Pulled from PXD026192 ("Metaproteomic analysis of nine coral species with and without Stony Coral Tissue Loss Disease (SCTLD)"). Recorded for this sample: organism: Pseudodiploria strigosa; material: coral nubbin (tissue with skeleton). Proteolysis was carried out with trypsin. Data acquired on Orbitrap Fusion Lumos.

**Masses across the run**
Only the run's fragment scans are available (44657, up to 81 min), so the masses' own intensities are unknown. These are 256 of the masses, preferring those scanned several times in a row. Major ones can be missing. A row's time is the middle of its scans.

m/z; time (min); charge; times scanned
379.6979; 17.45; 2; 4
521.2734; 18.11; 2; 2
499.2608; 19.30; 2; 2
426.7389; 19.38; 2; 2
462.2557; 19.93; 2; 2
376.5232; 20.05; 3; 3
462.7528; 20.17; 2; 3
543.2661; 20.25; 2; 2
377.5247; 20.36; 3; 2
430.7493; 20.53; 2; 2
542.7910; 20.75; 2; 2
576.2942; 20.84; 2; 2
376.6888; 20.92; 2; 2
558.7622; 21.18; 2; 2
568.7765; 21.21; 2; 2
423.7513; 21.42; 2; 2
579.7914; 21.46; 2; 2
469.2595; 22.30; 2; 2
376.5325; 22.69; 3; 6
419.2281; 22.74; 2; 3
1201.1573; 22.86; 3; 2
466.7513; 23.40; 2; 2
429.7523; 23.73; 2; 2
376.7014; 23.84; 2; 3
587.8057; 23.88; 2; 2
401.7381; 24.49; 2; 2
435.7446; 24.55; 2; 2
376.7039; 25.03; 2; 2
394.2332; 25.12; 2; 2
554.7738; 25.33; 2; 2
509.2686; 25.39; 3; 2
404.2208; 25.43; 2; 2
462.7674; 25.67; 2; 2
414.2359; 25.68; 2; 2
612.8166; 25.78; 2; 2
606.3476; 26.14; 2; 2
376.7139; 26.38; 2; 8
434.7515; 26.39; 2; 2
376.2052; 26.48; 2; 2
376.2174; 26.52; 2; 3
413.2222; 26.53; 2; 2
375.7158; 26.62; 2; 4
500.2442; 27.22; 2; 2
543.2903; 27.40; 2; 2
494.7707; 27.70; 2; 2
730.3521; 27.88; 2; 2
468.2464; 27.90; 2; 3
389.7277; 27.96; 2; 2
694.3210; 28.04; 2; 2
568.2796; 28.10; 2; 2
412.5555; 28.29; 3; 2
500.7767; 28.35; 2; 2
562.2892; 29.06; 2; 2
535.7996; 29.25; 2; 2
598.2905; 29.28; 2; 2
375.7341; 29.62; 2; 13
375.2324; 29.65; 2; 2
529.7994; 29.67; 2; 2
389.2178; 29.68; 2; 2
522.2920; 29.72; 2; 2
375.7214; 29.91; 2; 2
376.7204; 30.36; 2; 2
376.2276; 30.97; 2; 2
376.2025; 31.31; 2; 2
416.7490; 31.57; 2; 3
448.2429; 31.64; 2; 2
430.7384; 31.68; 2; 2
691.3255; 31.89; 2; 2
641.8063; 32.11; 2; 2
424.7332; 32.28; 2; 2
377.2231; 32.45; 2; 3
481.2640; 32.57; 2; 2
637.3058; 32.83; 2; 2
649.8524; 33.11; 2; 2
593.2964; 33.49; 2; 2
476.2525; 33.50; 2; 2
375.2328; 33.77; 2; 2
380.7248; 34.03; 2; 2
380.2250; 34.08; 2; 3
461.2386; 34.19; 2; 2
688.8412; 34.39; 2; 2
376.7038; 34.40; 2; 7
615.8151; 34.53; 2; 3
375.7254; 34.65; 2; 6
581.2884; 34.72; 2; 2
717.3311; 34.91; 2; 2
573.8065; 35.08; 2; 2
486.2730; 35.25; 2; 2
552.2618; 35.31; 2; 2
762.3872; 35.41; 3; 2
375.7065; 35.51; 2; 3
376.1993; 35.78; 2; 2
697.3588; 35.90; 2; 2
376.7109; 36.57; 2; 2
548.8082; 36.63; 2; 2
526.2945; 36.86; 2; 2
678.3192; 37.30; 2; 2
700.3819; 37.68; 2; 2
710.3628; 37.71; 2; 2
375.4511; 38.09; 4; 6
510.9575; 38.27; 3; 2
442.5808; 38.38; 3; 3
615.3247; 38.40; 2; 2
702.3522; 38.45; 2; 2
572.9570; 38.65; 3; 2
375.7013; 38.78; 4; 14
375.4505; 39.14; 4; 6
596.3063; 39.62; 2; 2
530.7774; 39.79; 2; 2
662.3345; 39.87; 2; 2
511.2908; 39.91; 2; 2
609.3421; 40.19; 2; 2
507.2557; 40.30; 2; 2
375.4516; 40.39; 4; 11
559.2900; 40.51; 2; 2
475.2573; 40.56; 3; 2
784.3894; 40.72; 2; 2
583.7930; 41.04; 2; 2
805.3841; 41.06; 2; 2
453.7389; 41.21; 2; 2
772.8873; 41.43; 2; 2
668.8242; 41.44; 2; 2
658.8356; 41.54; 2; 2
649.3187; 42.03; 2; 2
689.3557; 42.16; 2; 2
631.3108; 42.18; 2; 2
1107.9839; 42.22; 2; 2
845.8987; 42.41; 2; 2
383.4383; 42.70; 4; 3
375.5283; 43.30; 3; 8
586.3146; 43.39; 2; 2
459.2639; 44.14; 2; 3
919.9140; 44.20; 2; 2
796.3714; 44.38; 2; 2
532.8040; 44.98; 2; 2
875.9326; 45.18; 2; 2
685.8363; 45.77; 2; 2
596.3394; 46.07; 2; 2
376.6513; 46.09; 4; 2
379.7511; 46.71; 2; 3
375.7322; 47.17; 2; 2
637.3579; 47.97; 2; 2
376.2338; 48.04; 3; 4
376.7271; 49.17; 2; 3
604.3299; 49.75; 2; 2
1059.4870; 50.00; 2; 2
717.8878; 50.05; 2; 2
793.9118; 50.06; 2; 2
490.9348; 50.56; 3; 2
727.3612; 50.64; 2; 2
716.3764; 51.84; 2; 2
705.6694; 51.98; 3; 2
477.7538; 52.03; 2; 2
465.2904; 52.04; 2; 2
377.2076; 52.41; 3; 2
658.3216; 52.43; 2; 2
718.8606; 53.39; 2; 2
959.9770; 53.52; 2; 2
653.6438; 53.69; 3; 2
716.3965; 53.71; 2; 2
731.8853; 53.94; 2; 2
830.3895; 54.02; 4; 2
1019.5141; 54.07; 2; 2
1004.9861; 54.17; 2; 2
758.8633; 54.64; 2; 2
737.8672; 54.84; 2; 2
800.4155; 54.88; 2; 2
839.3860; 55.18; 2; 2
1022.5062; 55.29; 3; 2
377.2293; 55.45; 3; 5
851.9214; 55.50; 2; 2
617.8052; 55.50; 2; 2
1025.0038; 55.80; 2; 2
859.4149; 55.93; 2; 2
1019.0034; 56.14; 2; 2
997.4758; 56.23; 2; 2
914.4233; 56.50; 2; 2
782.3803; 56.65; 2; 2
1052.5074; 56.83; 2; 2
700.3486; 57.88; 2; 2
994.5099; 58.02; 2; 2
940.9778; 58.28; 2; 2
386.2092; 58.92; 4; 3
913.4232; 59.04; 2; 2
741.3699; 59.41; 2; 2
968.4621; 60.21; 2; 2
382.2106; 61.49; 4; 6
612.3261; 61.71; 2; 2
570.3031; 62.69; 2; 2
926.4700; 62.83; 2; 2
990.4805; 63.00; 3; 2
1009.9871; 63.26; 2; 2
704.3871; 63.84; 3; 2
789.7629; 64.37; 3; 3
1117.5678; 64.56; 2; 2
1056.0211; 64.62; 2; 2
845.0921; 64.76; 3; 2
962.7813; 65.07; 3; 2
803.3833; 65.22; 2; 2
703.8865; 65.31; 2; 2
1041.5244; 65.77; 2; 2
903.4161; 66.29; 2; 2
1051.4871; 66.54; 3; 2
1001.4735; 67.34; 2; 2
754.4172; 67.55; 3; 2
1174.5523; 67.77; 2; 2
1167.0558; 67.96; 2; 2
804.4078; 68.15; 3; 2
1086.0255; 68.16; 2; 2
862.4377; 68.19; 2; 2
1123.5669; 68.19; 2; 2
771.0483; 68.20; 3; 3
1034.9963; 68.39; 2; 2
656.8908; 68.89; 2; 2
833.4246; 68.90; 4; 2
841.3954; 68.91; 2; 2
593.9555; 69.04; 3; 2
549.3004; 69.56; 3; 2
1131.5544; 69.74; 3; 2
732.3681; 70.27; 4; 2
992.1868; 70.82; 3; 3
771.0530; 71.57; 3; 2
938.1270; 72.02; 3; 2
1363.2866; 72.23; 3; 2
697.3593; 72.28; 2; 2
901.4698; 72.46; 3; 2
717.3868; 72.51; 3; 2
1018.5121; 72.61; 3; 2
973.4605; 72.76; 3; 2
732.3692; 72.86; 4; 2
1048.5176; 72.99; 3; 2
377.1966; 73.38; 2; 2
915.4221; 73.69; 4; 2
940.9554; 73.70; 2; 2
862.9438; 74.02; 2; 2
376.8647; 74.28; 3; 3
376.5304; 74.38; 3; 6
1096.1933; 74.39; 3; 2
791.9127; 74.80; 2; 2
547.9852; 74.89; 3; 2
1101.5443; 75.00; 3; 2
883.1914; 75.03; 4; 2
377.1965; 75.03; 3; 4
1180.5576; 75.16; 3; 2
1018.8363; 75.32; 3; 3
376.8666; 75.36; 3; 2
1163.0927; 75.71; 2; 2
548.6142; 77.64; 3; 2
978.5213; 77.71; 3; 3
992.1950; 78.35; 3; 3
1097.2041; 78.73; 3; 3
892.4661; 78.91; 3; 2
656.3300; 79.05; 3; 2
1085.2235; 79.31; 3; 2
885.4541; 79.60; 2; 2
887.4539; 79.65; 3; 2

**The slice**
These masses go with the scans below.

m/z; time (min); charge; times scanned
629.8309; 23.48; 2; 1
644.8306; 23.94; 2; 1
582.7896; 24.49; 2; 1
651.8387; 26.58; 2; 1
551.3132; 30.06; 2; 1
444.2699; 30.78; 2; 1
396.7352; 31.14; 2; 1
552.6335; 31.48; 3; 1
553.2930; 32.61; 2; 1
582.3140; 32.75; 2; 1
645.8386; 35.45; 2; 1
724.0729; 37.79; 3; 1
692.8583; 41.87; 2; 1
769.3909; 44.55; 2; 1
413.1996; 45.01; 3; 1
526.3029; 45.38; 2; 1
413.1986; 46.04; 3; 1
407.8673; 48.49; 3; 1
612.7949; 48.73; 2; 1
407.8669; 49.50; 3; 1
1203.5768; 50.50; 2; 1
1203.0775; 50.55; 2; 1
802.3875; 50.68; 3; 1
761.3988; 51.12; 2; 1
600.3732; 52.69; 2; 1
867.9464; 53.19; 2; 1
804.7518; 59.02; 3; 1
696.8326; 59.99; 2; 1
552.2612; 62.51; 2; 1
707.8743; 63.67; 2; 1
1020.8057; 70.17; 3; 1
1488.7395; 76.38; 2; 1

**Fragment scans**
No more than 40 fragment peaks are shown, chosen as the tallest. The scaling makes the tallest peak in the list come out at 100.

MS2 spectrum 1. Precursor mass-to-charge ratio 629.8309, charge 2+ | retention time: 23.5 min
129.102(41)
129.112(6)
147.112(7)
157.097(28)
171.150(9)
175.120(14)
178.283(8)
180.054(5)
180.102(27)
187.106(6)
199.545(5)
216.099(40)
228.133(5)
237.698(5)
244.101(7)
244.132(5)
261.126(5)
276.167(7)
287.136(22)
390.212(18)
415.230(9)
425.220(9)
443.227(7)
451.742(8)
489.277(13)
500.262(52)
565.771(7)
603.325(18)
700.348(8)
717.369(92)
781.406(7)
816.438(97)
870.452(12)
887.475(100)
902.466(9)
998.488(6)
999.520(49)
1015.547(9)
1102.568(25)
Interpreted peaks: 887.475 y_7, 816.438 y_6, 129.102 a_2, 216.099 int SQ, 157.097 b_2, 1102.568 y_9, 287.136 int SQA, 175.120 y_1, 870.452 y_7-NH3, 1015.547 y_8, 425.220 b_5-H2O, 415.230 a_5, 443.227 b_5, 244.132 b_3
Proposed sequence: VGSQALDREQR
Conf.: confident, 98%
Could also be: none

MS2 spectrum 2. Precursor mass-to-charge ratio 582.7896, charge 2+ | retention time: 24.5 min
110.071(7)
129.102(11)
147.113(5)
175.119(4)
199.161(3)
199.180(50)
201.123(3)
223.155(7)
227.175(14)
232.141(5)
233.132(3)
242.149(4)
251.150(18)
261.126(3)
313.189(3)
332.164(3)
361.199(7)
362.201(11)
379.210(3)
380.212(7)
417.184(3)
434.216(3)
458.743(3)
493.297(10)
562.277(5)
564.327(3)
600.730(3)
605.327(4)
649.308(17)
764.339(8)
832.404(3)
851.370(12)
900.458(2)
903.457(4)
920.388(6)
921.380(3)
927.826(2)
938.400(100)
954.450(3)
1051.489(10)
Interpreted peaks: 938.400 y_9, 199.180 a_2, 649.308 y_6, 227.175 b_2, 851.370 y_8, 1051.489 y_10, 764.339 y_7, 920.388 y_9-H2O, 232.141 y_2, 562.277 y_5, 175.119 y_1, 434.216 y_4, 201.123 int IS, 921.380 y_9-NH3
Proposed sequence: IISSDSQAMGR
Conf.: confident, 99%
Could also be: none

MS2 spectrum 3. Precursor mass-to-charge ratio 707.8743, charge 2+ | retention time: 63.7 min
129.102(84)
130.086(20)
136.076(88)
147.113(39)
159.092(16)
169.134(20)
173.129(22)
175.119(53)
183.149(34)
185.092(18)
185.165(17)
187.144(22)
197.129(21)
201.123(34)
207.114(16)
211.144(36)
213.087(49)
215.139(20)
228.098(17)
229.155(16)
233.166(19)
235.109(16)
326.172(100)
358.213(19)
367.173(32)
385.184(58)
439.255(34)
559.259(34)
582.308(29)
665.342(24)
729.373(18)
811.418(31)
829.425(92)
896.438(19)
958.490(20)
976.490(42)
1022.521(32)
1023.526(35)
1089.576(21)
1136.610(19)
Interpreted peaks: 326.172 b_3, 829.425 y_7, 385.184 y_3, 213.087 b_2, 976.490 y_8, 439.255 b_4, 367.173 y_3-H2O, 811.418 y_7-H2O, 582.308 int PSFIH, 1089.576 y_9, 358.213 int LFP, 185.092 a_2
Proposed sequence: DPILFPSFIHTQ
Conf.: probable, 90%
Could also be: none

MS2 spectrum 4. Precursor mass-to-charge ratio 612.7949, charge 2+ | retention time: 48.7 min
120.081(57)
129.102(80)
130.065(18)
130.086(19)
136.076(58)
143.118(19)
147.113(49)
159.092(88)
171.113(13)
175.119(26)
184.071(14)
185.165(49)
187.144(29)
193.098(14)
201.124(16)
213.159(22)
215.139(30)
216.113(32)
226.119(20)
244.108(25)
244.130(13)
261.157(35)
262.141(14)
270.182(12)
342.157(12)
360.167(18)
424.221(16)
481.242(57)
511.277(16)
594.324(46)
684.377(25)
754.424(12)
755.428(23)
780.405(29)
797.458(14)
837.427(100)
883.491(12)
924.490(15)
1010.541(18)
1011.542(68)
Interpreted peaks: 837.427 y_7, 159.092 imm(W), 129.102 y_1-H2O, 136.076 imm(Y), 481.242 y_4, 147.113 y_1, 594.324 y_5, 261.157 y_2, 216.113 int GW-CO, 780.405 y_6, 244.108 int GW, 130.086 y_1-NH3, 143.118 int LG-CO, 424.221 y_3, 184.071 b_3-H2O, 244.130 y_2-NH3, 171.113 int LG
Proposed sequence: GSGWGWLGYNK
Conf.: confident, 99%
Could also be: none

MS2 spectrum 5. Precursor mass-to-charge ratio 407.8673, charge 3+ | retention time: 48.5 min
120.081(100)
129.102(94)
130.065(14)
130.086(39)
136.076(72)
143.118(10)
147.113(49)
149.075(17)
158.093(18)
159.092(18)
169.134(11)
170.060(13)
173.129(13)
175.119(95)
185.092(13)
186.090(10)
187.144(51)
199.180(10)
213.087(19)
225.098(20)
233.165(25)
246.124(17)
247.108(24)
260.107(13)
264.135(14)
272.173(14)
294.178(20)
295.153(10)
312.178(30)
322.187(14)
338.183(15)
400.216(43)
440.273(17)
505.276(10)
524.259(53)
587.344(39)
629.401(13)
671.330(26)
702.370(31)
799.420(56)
Interpreted peaks: 120.081 imm(F), 175.119 y_1, 136.076 imm(Y), 799.420 y_6, 400.216 y_6^2, 587.344 y_4, 702.370 y_5, 312.178 y_2, 294.178 y_4^2, 213.087 int PD, 158.093 y_1-NH3, 440.273 y_3, 185.092 int PD-CO, 260.107 b_2, 295.153 y_2-NH3
Proposed sequence: MQYPDFKHR
Conf.: confident, 99%
Could also be: none

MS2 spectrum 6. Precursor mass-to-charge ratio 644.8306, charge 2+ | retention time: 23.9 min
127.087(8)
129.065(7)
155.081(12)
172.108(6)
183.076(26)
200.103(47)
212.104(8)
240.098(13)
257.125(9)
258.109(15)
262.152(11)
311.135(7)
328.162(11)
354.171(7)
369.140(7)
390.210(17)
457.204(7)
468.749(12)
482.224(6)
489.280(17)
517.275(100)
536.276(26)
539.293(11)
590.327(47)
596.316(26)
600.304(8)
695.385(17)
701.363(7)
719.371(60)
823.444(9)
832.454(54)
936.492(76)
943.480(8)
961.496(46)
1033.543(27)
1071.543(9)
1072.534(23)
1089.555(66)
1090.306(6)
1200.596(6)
Interpreted peaks: 1089.555 y_9, 719.371 y_6, 832.454 y_7, 590.327 y_5, 200.103 b_2, 961.496 y_8, 536.276 y_9-H2O^2, 183.076 b_2-NH3, 1072.534 y_9-NH3, 489.280 y_4, 390.210 y_3, 258.109 int QE, 240.098 int QE-H2O, 328.162 b_3, 262.152 y_2, 257.125 int QQ, 1071.543 y_9-H2O, 600.304 y_10-H2O^2, 943.480 y_8-H2O, 457.204 b_4, 311.135 b_3-NH3, 701.363 y_6-H2O, 1200.596 y_10-NH3, 172.108 a_2
Proposed sequence: AQQELETVQRS
Conf.: confident, 99%
Could also be: none

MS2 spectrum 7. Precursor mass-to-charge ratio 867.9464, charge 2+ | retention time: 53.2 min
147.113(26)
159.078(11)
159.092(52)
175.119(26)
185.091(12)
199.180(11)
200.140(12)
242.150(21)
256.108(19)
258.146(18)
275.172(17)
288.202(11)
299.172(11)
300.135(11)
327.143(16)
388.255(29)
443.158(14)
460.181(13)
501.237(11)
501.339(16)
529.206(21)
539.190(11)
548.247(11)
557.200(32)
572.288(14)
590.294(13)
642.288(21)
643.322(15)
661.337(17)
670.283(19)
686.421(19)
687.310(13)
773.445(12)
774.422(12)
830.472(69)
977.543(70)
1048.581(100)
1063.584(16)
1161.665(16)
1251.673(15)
Interpreted peaks: 1048.581 y_11, 977.543 y_10, 830.472 y_9, 159.092 imm(W), 557.200 b_5-NH3, 388.255 y_3, 147.113 y_1, 242.150 int LQ, 686.421 y_7, 670.283 b_6-NH3, 256.108 b_2-H2O, 258.146 y_2-NH3, 275.172 y_2, 327.143 b_3-H2O, 501.339 y_4, 1161.665 y_12, 687.310 b_6, 460.181 b_4, 773.445 y_8, 299.172 int NIA, 159.078 int SA
Proposed sequence: WSADNIAFGSGGALLQK
Conf.: confident, 99%
Could also be: none

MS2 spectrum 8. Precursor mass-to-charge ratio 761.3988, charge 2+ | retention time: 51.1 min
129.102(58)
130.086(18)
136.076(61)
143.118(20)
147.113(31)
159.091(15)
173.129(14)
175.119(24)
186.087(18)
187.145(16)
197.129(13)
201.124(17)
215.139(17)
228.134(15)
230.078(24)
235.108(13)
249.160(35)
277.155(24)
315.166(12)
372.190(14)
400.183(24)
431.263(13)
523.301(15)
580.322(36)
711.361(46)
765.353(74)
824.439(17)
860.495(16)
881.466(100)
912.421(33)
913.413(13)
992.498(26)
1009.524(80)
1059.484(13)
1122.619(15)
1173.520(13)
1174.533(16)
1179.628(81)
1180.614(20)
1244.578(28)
Interpreted peaks: 881.466 y_9, 1179.628 y_12, 1009.524 y_10, 711.361 y_7, 580.322 y_6, 992.498 y_10-NH3, 400.183 b_5, 175.119 y_1, 230.078 b_3, 186.087 int QG, 824.439 y_8, 1122.619 y_11, 228.134 int GGI, 523.301 y_5, 372.190 a_5
Proposed sequence: DGGIGIQGIMGPPGPR
Conf.: confident, 99%
Could also be: none

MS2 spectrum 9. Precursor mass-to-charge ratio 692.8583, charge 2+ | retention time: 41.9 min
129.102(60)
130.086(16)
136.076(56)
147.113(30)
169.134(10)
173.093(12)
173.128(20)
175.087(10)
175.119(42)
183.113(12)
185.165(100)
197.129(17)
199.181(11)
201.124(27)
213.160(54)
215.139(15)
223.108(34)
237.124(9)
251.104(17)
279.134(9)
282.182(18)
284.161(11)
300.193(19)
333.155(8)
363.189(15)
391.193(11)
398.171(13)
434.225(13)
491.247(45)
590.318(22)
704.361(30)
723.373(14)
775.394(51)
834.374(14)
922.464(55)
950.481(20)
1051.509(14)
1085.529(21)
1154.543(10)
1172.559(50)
Interpreted peaks: 185.165 a_2, 129.102 y_1-H2O, 136.076 imm(Y), 922.464 y_9, 213.160 b_2, 775.394 y_8, 1172.559 y_11, 491.247 y_5, 223.108 int SY-CO, 147.113 y_1, 704.361 y_7, 201.124 int LS, 590.318 y_6, 1085.529 y_10, 173.128 int LS-CO, 300.193 b_3, 282.182 b_3-H2O, 251.104 int SY, 130.086 y_1-NH3, 363.189 y_3, 398.171 int SYF, 434.225 y_4, 183.113 int LS-H2O, 1154.543 y_11-H2O, 333.155 int FAN
Proposed sequence: VLSYFANVGASEK
Conf.: confident, 99%
Could also be: none

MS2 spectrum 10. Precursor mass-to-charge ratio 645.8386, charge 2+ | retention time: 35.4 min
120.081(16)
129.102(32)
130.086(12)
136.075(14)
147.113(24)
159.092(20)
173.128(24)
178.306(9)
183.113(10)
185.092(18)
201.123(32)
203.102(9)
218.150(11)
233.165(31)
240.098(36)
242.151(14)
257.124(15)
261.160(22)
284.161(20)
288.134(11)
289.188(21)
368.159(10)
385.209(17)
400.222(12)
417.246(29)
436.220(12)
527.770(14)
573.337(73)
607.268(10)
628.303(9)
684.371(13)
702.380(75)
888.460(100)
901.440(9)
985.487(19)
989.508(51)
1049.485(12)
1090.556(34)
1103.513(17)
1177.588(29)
Interpreted peaks: 888.460 y_8, 702.380 y_7, 573.337 y_6, 989.508 y_9, 1090.556 y_10, 129.102 y_1-H2O, 201.123 b_2, 417.246 y_4, 1177.588 y_11, 147.113 y_1, 173.128 a_2, 289.188 y_3, 284.161 b_3-H2O, 159.092 imm(W), 185.092 int TT-H2O, 385.209 b_4-H2O, 684.371 y_7-H2O, 436.220 y_8-NH3^2, 400.222 y_4-NH3, 130.086 y_1-NH3, 218.150 y_2, 288.134 int TW, 183.113 b_2-H2O, 203.102 int TT
Proposed sequence: LSTTWEGVQAAK
Conf.: confident, 99%
Could also be: none

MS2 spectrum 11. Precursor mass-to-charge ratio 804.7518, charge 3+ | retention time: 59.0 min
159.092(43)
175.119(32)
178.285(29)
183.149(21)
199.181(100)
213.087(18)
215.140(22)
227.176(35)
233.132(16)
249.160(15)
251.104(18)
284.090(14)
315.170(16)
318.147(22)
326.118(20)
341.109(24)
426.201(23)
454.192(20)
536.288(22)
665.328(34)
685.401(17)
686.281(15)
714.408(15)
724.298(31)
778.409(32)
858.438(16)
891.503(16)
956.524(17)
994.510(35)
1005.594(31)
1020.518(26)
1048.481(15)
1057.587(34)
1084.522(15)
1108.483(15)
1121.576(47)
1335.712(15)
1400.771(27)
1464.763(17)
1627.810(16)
Interpreted peaks: none
Proposed sequence: unknown

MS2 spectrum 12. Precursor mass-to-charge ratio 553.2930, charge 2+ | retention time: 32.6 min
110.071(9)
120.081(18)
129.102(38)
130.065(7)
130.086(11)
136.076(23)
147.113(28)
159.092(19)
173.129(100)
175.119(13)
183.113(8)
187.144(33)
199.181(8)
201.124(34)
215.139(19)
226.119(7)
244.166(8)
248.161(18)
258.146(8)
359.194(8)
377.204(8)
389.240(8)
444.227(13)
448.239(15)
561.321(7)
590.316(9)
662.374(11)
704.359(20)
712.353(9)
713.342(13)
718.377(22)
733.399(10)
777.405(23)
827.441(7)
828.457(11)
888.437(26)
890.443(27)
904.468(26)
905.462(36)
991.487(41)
Interpreted peaks: 173.129 a_2, 129.102 y_1-H2O, 905.462 y_8, 201.124 b_2, 187.144 int TL-CO, 147.113 y_1, 888.437 y_8-NH3, 777.405 y_7, 215.139 int TL, 248.161 y_2, 448.239 y_4, 444.227 y_8-H2O^2, 130.086 y_1-NH3, 662.374 y_6, 712.353 b_7-NH3, 183.113 b_2-H2O, 359.194 y_3-H2O, 377.204 y_3, 561.321 y_5
Proposed sequence: SLQDTLAETK
Conf.: confident, 99%
Could also be: none

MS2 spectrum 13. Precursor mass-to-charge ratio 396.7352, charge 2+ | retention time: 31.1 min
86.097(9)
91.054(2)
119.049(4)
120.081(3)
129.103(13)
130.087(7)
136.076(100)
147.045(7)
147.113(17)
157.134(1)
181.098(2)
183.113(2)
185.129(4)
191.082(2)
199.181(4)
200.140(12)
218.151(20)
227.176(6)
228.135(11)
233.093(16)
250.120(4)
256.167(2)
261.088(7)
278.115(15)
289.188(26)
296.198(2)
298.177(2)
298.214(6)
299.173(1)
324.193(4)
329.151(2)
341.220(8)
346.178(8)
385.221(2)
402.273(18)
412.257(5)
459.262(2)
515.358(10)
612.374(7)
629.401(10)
Interpreted peaks: 136.076 imm(Y), 289.188 y_3, 218.151 y_2, 402.273 y_4, 147.113 y_1, 278.115 b_2, 129.103 y_1-H2O, 200.140 y_2-H2O, 228.135 int NI, 515.358 y_5, 629.401 y_6, 86.097 imm(L/I), 341.220 int NIL, 261.088 b_2-NH3, 130.087 y_1-NH3, 612.374 y_6-NH3, 298.214 int ILA, 227.176 int IL, 412.257 int NILA, 185.129 int LA, 250.120 a_2, 199.181 int IL-CO, 256.167 int LAA, 157.134 int LA-CO
Proposed sequence: YNILAAK
Conf.: confident, 99%
Could also be: none

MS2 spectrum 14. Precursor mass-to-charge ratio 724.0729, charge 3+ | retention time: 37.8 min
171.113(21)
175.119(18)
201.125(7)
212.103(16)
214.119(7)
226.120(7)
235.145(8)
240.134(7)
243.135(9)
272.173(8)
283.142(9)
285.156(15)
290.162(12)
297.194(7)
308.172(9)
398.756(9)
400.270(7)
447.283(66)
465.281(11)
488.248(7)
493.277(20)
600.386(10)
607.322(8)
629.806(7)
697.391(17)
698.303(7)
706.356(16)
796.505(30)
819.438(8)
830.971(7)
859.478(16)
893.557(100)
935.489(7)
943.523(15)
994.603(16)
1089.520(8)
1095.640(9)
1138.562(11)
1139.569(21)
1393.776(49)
Interpreted peaks: 893.557 y_8, 447.283 y_8^2, 1393.776 y_13, 796.505 y_7, 171.113 b_2, 493.277 int PAGPGL, 175.119 y_1, 697.391 y_13^2, 859.478 y_17^2, 212.103 int NP, 994.603 y_9, 943.523 y_19^2, 285.156 b_3, 600.386 y_5, 283.142 int NPA, 398.756 y_7^2, 1095.640 y_10, 272.173 y_2, 607.322 b_7, 226.120 int PAG, 201.125 int VT, 400.270 y_3, 214.119 int VN, 830.971 y_16^2
Proposed sequence: AVNPAGPGLPSNTTPPVTVKPR
Conf.: confident, 99%
Could also be: none

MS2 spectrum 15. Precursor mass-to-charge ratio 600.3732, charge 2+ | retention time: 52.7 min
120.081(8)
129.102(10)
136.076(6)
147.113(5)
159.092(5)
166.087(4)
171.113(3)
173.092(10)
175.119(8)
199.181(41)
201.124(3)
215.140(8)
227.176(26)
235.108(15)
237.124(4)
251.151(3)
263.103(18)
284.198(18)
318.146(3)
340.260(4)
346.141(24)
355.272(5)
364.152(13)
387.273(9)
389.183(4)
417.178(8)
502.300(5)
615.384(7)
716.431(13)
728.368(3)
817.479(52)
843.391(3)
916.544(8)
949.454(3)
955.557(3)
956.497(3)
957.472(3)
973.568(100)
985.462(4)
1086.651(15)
Interpreted peaks: none
Proposed sequence: not identified

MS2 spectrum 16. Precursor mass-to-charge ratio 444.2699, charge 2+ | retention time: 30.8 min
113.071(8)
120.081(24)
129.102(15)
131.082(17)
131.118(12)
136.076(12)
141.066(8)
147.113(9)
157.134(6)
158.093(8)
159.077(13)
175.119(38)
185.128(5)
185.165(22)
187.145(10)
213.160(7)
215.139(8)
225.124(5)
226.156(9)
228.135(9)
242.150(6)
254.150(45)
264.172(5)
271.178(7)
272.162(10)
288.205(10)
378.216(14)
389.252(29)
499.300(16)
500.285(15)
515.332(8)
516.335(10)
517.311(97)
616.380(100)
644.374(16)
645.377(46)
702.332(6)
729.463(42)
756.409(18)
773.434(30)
Interpreted peaks: 616.380 y_5, 517.311 y_4, 254.150 b_3-H2O, 729.463 y_6, 175.119 y_1, 389.252 y_3, 185.165 int LV-CO, 131.082 a_2, 499.300 y_4-H2O, 500.285 y_4-NH3, 159.077 b_2, 288.205 y_2, 187.145 int TL-CO, 272.162 b_3, 228.135 int VQ, 215.139 int TL, 141.066 b_2-H2O, 158.093 y_1-NH3, 213.160 int LV, 271.178 y_2-NH3
Proposed sequence: GTLVQTLR
Conf.: confident, 98%
Could also be: none

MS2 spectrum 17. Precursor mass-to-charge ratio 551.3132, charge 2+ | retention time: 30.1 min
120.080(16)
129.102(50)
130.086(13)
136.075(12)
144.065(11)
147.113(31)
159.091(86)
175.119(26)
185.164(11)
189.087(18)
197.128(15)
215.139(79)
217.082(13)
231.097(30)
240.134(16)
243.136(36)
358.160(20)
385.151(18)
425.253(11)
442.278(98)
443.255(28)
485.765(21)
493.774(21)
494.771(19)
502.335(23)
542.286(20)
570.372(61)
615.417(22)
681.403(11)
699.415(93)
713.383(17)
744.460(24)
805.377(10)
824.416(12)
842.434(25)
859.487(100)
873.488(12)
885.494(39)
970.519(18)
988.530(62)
Interpreted peaks: 859.487 y_7, 215.139 a_2, 988.530 y_8, 129.102 y_1-H2O, 243.136 b_2, 147.113 y_1, 744.460 y_6, 502.335 y_4, 615.417 y_5, 485.765 y_8-H2O^2, 358.160 b_3, 494.771 y_8^2, 970.519 y_8-H2O, 130.086 y_1-NH3, 824.416 b_7-H2O
Proposed sequence: IEDEINKLK
Conf.: confident, 99%
Could also be: none

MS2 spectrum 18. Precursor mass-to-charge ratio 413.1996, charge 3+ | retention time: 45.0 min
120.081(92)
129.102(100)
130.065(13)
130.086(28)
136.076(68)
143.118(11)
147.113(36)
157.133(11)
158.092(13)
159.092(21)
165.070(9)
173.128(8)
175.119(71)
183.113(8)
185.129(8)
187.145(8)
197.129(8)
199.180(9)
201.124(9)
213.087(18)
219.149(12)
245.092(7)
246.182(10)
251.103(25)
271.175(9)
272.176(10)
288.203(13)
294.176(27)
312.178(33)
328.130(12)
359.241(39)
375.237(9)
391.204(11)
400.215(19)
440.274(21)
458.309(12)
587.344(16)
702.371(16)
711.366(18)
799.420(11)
Compared with scan 5, the neutral mass is about 16.00 Da heavier. The peaks in common include that scan's y_1, y_2, y_3, y_4, y_4^2, y_5, y_6 and y_6^2.
Interpreted peaks: 120.081 imm(F), 175.119 y_1, 136.076 imm(Y), 312.178 y_2, 294.176 y_4^2, 440.274 y_3, 400.215 y_6^2, 213.087 int PD, 702.371 y_5, 587.344 y_4, 158.092 y_1-NH3, 799.420 y_6
Proposed sequence: M[Oxidation]QYPDFKHR
Conf.: confident, 99%
Could also be: none

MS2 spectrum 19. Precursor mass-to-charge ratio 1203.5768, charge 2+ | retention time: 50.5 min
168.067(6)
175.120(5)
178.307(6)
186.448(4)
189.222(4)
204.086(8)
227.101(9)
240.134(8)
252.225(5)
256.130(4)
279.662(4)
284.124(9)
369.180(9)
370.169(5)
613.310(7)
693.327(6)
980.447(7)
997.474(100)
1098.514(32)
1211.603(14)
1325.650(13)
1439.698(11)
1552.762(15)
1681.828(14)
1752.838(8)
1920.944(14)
Interpreted peaks: 997.474 y_8, 1098.514 y_9, 1552.762 y_13, 1920.944 y_17, 1211.603 y_10, 1681.828 y_14, 1325.650 y_11, 1439.698 y_12, 369.180 int EPAA, 227.101 int PE, 284.124 int GPE, 1752.838 y_15, 240.134 int PAA, 613.310 y_4, 980.447 y_8-NH3, 175.120 y_1, 256.130 int TPG
Proposed sequence: SNGPEPAAELNNLTPGTEYQFR as its M+1 isotope
Conf.: probable, 90%
Could also be: SN[Deamidated]GPEPAAELNNLTPGTEYQFR - unlikely, 10%
A deamidated peptide is hard to tell from a heavier isotope of the unmodified one.

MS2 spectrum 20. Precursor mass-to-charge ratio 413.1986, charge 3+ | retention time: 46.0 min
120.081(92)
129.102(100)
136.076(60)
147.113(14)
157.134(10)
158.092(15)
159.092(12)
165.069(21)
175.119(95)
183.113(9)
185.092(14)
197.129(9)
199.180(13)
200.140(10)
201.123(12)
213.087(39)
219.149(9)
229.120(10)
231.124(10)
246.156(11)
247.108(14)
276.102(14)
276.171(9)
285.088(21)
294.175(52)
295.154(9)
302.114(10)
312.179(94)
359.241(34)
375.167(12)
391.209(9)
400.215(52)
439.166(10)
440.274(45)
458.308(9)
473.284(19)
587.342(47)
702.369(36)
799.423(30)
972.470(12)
Same precursor as scan 18. Recurring here: that scan's y_1, y_2, y_3, y_4, y_4^2, y_5, y_6 and y_6^2.
Interpreted peaks: 175.119 y_1, 312.179 y_2, 120.081 imm(F), 136.076 imm(Y), 294.175 y_4^2, 400.215 y_6^2, 587.342 y_4, 440.274 y_3, 213.087 int PD, 702.369 y_5, 799.423 y_6, 158.092 y_1-NH3, 276.102 b_2, 185.092 int PD-CO, 375.167 b_3-CH4SO, 439.166 b_3, 276.171 int FK, 295.154 y_2-NH3, 391.209 y_6-H2O^2
Proposed sequence: M[Oxidation]QYPDFKHR
Conf.: confident, 99%
Could also be: none

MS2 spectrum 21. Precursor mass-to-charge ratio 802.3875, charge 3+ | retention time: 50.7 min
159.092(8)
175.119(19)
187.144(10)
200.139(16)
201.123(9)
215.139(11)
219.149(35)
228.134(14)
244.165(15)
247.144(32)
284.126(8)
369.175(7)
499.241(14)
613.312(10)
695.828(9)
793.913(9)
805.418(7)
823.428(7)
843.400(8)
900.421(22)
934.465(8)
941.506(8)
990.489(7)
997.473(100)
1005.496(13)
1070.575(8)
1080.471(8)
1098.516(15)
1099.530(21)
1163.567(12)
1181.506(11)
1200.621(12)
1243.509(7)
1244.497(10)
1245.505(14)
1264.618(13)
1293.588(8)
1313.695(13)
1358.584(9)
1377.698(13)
Interpreted peaks: 997.473 y_8, 900.421 y_7, 175.119 y_1, 1098.516 y_9, 499.241 y_8^2, 613.312 y_4, 843.400 y_6, 284.126 int GPE, 369.175 int EPAA
Proposed sequence: SNGPEPAAELNNLTPGTEYQFR
Conf.: probable, 90%
Could also be: none

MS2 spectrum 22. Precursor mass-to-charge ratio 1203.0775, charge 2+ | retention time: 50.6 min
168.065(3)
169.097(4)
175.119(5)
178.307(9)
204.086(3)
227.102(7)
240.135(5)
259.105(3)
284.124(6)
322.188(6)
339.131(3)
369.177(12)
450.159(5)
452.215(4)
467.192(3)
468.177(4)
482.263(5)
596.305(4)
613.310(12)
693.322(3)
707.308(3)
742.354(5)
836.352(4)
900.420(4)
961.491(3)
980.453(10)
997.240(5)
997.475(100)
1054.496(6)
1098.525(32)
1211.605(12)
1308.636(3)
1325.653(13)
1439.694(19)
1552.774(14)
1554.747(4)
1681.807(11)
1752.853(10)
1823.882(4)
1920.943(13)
Same neutral mass as scan 21, at another charge and at about the same time. Shared peaks include that scan's y_1, y_4, y_7, y_8 and y_9.
Interpreted peaks: 997.475 y_8, 1098.525 y_9, 1439.694 y_12, 1552.774 y_13, 1920.943 y_17, 1325.653 y_11, 613.310 y_4, 1211.605 y_10, 369.177 int EPAA, 1681.807 y_14, 1752.853 y_15, 980.453 y_8-NH3, 227.102 int PE, 322.188 y_2, 284.124 int GPE, 240.135 int PAA, 742.354 y_5, 482.263 int PAAEL, 175.119 y_1, 169.097 int PA, 596.305 int PAAELN, 1823.882 y_16, 900.420 y_7, 468.177 b_5-NH3, 836.352 b_9-NH3, 259.105 b_3, 1308.636 y_11-NH3, 467.192 b_5-H2O, 707.308 b_8-NH3, 339.131 b_4-NH3
Proposed sequence: SNGPEPAAELNNLTPGTEYQFR
Conf.: confident, 99%
Could also be: none

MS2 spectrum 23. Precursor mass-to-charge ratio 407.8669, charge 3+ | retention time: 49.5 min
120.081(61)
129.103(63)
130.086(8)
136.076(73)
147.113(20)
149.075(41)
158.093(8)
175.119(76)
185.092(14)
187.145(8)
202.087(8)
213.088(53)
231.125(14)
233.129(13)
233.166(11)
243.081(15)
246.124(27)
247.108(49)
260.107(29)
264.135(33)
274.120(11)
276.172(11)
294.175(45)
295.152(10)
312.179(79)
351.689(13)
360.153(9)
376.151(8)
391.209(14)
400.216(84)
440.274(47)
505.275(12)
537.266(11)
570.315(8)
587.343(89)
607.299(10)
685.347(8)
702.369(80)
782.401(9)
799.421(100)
Same precursor as scan 5. The peaks in common include that scan's y_1, y_2, y_3, y_4, y_4^2, y_5, y_6 and y_6^2.
Interpreted peaks: 799.421 y_6, 587.343 y_4, 400.216 y_6^2, 702.369 y_5, 312.179 y_2, 175.119 y_1, 136.076 imm(Y), 120.081 imm(F), 213.088 int PD, 440.274 y_3, 294.175 y_4^2, 260.107 b_2, 243.081 b_2-NH3, 185.092 int PD-CO, 391.209 y_6-H2O^2, 351.689 y_5^2, 537.266 y_8-NH3^2, 276.172 int FK, 295.152 y_2-NH3, 782.401 y_6-NH3, 376.151 int YPD, 570.315 y_4-NH3, 685.347 y_5-NH3, 158.093 y_1-NH3
Proposed sequence: MQYPDFKHR
Conf.: confident, 99%
Could also be: none

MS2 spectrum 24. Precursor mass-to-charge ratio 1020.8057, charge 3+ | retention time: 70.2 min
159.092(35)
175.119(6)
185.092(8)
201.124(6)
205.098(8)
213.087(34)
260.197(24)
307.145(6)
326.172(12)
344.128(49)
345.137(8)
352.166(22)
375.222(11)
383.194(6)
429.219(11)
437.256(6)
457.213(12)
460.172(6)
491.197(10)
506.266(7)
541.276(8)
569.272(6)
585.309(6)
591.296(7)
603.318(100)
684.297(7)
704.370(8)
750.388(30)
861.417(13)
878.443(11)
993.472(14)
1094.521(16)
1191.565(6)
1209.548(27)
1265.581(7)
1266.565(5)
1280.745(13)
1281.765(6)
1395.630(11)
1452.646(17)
Interpreted peaks: 603.318 y_5, 344.128 int PMD, 159.092 imm(W), 213.087 int PD, 750.388 y_6, 1209.548 y_10, 260.197 y_2, 352.166 b_3, 1452.646 y_12, 1094.521 y_9, 993.472 y_8, 861.417 y_7-NH3, 326.172 int PDL, 457.213 int PMDI, 1395.630 y_11, 375.222 y_3, 878.443 y_7, 491.197 int FPMD, 205.098 b_2, 185.092 int SP, 684.297 int PDLGWD, 1265.581 b_13-H2O, 506.266 y_4, 591.296 b_6-H2O, 569.272 int PDLGW, 383.194 int PDLG, 201.124 int SI, 585.309 y_5-H2O, 1266.565 b_13-NH3
Proposed sequence: FGFLGSIDSNTGSPDLGWDTDQFPMDIK
Conf.: probable, 90%
Could also be: none

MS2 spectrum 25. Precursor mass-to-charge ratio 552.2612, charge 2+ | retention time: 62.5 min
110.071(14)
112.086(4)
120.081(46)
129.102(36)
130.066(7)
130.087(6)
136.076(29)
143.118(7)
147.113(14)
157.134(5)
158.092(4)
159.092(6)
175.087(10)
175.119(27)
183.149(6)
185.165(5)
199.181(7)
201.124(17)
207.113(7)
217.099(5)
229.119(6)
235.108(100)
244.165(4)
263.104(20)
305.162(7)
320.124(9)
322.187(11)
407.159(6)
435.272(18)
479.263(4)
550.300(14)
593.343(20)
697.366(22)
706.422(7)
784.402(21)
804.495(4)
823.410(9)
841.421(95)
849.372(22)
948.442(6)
Interpreted peaks: 235.108 a_2, 841.421 y_7, 120.081 imm(F), 175.119 y_1, 697.366 y_5, 784.402 y_6, 263.104 b_2, 201.124 int SL, 322.187 y_2, 823.410 y_7-H2O, 320.124 b_3, 305.162 y_2-NH3, 407.159 b_4, 229.119 int LD, 158.092 y_1-NH3, 112.086 imm(R-NH3)
Proposed sequence: FDGSLDFFR
Conf.: confident, 99%
Could also be: none

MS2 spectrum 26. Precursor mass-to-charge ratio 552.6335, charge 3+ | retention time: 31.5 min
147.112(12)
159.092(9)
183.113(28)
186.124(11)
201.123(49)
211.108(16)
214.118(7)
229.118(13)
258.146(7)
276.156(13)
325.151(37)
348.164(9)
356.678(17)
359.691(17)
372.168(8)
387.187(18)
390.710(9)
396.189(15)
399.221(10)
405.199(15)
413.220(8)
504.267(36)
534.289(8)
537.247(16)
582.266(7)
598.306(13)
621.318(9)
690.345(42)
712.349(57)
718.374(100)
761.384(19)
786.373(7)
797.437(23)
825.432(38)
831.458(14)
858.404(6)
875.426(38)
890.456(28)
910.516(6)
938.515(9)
Interpreted peaks: 718.374 y_8, 712.349 b_8, 201.123 y_2-NH3, 825.432 b_9, 797.437 a_9, 356.678 b_8^2, 359.691 y_8^2, 831.458 y_9, 598.306 b_7, 147.112 y_1, 621.318 y_7, 348.164 b_8-NH3^2, 938.515 b_10, 534.289 y_6, 413.220 b_9^2, 910.516 a_10
Proposed sequence: GGRGAAQNIIPSSTGAAK
Conf.: probable, 90%
Could also be: none

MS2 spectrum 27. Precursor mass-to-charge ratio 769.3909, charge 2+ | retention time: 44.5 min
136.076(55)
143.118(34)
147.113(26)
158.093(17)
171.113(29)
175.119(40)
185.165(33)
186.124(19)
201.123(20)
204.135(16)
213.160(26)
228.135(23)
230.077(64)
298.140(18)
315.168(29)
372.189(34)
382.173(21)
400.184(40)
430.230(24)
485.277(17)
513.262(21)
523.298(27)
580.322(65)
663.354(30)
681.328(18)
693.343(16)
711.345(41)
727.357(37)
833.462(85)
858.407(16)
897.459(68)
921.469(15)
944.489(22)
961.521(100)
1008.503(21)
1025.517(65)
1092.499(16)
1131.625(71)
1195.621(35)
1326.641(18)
Compared with scan 8, this peptide measures about 15.98 Da heavier. Recurring here: that scan's b_3, b_5, y_1, y_5 and y_6. Shifted by that mass: scan 8's y_7 to 727.357, y_9 to 897.459, y_10 to 1025.517, y_12 to 1195.621.
Interpreted peaks: 961.521 y_10-CH4SO, 833.462 y_9-CH4SO, 1131.625 y_12-CH4SO, 897.459 y_9, 580.322 y_6, 1025.517 y_10, 230.077 b_3, 175.119 y_1, 400.184 b_5, 727.357 y_7, 1195.621 y_12, 372.189 a_5, 663.354 y_7-CH4SO, 523.298 y_5, 228.135 int GGI, 513.262 b_6, 382.173 b_5-H2O, 1008.503 y_10-NH3, 681.328 b_8-NH3, 158.093 y_1-NH3
Proposed sequence: DGGIGIQGIM[Oxidation]GPPGPR
Conf.: probable, 90%
Could also be: none

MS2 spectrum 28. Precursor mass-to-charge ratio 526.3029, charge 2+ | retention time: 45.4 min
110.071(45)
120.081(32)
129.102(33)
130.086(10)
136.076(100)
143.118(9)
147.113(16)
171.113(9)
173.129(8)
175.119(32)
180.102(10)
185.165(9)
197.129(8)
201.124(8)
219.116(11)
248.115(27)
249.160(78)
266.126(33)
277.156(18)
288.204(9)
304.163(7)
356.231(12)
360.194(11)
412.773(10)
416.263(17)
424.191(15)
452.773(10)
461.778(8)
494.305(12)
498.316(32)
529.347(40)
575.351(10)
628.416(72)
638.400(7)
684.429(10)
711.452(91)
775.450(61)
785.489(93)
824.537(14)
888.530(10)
Interpreted peaks: 136.076 imm(Y), 711.452 y_6-CH4SO, 249.160 a_2, 628.416 y_5, 775.450 y_6, 529.347 y_4, 175.119 y_1, 277.156 b_2, 416.263 y_3, 424.191 b_3, 824.537 y_7-CH4SO, 494.305 precursor-CH4SO^2, 360.194 b_3-CH4SO, 888.530 y_7, 288.204 y_2
Proposed sequence: YLM[Oxidation]VLQLR
Conf.: confident, 99%
Could also be: none

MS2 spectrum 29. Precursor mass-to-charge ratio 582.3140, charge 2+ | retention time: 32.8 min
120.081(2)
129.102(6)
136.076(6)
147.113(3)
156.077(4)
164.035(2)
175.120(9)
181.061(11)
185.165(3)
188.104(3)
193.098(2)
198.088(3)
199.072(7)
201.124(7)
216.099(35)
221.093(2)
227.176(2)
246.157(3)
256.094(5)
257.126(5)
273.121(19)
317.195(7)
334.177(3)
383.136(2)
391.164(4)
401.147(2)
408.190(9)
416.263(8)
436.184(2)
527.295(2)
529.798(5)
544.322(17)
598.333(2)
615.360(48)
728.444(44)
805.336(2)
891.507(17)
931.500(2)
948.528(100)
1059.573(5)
Interpreted peaks: 948.528 y_9, 615.360 y_6, 728.444 y_7, 216.099 b_2, 273.121 b_3, 891.507 y_8, 544.322 y_5, 175.120 y_1, 408.190 a_4, 416.263 y_4, 199.072 b_2-NH3, 317.195 y_3, 136.076 imm(Y), 256.094 b_3-NH3, 246.157 y_2, 198.088 b_2-H2O, 188.104 a_2, 334.177 int GYL, 436.184 b_4, 527.295 y_5-NH3, 931.500 y_9-NH3, 598.333 y_6-NH3, 221.093 int GY, 193.098 int GY-CO
Proposed sequence: SQGYLAQVAAR
Conf.: likely, 65%
Could also be: SQGYIAQVAAR - unlikely, 35%
The I/L forms fit the peaks equally well.

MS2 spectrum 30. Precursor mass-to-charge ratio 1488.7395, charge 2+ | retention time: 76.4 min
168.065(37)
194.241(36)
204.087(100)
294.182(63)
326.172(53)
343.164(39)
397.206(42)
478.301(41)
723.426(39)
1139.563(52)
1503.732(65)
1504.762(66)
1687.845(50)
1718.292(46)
Interpreted peaks: 1503.732 y_13, 294.182 y_2, 326.172 int PDI, 1687.845 y_15, 397.206 int APDI, 478.301 y_4, 343.164 b_3
Proposed sequence: LDNYDAPDIASIAIGSELYEEAFAIFK as its M+1 isotope
Conf.: possible, 60%
Could also be: anything else - possible, 40%

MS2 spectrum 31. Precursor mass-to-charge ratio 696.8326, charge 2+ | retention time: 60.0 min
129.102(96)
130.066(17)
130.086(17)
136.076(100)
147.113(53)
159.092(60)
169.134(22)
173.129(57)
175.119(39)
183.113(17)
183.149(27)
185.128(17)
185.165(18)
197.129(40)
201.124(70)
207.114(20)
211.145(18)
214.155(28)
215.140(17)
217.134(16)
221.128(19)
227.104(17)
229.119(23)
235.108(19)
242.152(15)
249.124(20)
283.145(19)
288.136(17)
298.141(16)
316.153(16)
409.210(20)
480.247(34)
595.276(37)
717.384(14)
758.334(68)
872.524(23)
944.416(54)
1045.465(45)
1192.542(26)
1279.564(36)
Interpreted peaks: 136.076 imm(Y), 129.102 y_1-H2O, 201.124 b_2, 758.334 y_6, 159.092 imm(W), 173.129 a_2, 944.416 y_7, 147.113 y_1, 1045.465 y_8, 595.276 y_5, 1279.564 y_10, 480.247 y_4, 1192.542 y_9, 249.124 int FT, 409.210 y_3, 207.114 int SF-CO, 235.108 int SF, 221.128 int FT-CO, 183.113 b_2-H2O, 130.086 y_1-NH3, 288.136 int TW, 298.141 y_5^2
Proposed sequence: ISFTWYDAFDK
Conf.: probable, 90%
Could also be: none

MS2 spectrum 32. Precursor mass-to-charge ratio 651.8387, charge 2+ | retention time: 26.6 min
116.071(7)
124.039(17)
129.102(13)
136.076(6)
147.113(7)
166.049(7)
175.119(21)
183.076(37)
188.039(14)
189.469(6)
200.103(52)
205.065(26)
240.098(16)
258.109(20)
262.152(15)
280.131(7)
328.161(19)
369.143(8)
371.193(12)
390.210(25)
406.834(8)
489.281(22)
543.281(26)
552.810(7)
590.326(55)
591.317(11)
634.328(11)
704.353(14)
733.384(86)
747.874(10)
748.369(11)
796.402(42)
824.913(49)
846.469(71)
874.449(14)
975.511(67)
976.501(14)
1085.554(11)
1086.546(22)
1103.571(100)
Compared with scan 6, this peptide measures about 14.02 Da heavier. Shared peaks include scan 6's b_2, b_3, y_2, y_3, y_4 and y_5. Moved by the same mass: scan 6's y_6 to 733.384, y_7 to 846.469, y_8 to 975.511, y_9 to 1103.571.
Interpreted peaks: 1103.571 y_9, 733.384 y_6, 846.469 y_7, 975.511 y_8, 590.326 y_5, 200.103 b_2, 183.076 b_2-NH3, 543.281 y_9-H2O^2, 390.210 y_3, 489.281 y_4, 1086.546 y_9-NH3, 258.109 int QE, 328.161 b_3, 240.098 int QE-H2O, 262.152 y_2, 371.193 int QEL, 1085.554 y_9-H2O
Proposed sequence: AQQELE[Methyl]TVQRS
Conf.: probable, 90%
Could also be: none

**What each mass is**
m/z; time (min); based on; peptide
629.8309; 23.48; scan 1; VGSQALDREQR
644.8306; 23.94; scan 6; AQQELETVQRS
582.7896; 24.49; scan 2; IISSDSQAMGR
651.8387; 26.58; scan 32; AQQELE[Methyl]TVQRS
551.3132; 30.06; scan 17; IEDEINKLK
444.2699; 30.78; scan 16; GTLVQTLR
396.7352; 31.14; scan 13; YNILAAK
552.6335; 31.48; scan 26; GGRGAAQNIIPSSTGAAK
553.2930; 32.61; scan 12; SLQDTLAETK
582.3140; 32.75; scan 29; SQGYLAQVAAR (I or L uncertain)
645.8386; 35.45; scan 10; LSTTWEGVQAAK
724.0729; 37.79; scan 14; AVNPAGPGLPSNTTPPVTVKPR
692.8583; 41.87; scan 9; VLSYFANVGASEK
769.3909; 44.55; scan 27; DGGIGIQGIM[Oxidation]GPPGPR
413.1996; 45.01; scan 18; M[Oxidation]QYPDFKHR
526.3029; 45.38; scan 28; YLM[Oxidation]VLQLR
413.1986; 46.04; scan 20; M[Oxidation]QYPDFKHR
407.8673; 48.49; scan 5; MQYPDFKHR
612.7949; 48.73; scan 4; GSGWGWLGYNK
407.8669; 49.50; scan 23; MQYPDFKHR
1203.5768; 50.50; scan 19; SNGPEPAAELNNLTPGTEYQFR as its M+1 isotope
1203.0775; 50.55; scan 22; SNGPEPAAELNNLTPGTEYQFR
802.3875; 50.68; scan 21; SNGPEPAAELNNLTPGTEYQFR
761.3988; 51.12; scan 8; DGGIGIQGIMGPPGPR
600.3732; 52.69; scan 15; unknown
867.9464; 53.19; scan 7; WSADNIAFGSGGALLQK
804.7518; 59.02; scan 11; unknown
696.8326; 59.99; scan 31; ISFTWYDAFDK
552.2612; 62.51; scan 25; FDGSLDFFR
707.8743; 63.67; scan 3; DPILFPSFIHTQ
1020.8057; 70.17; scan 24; FGFLGSIDSNTGSPDLGWDTDQFPMDIK
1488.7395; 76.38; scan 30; LDNYDAPDIASIAIGSELYEEAFAIFK as its M+1 isotope (uncertain)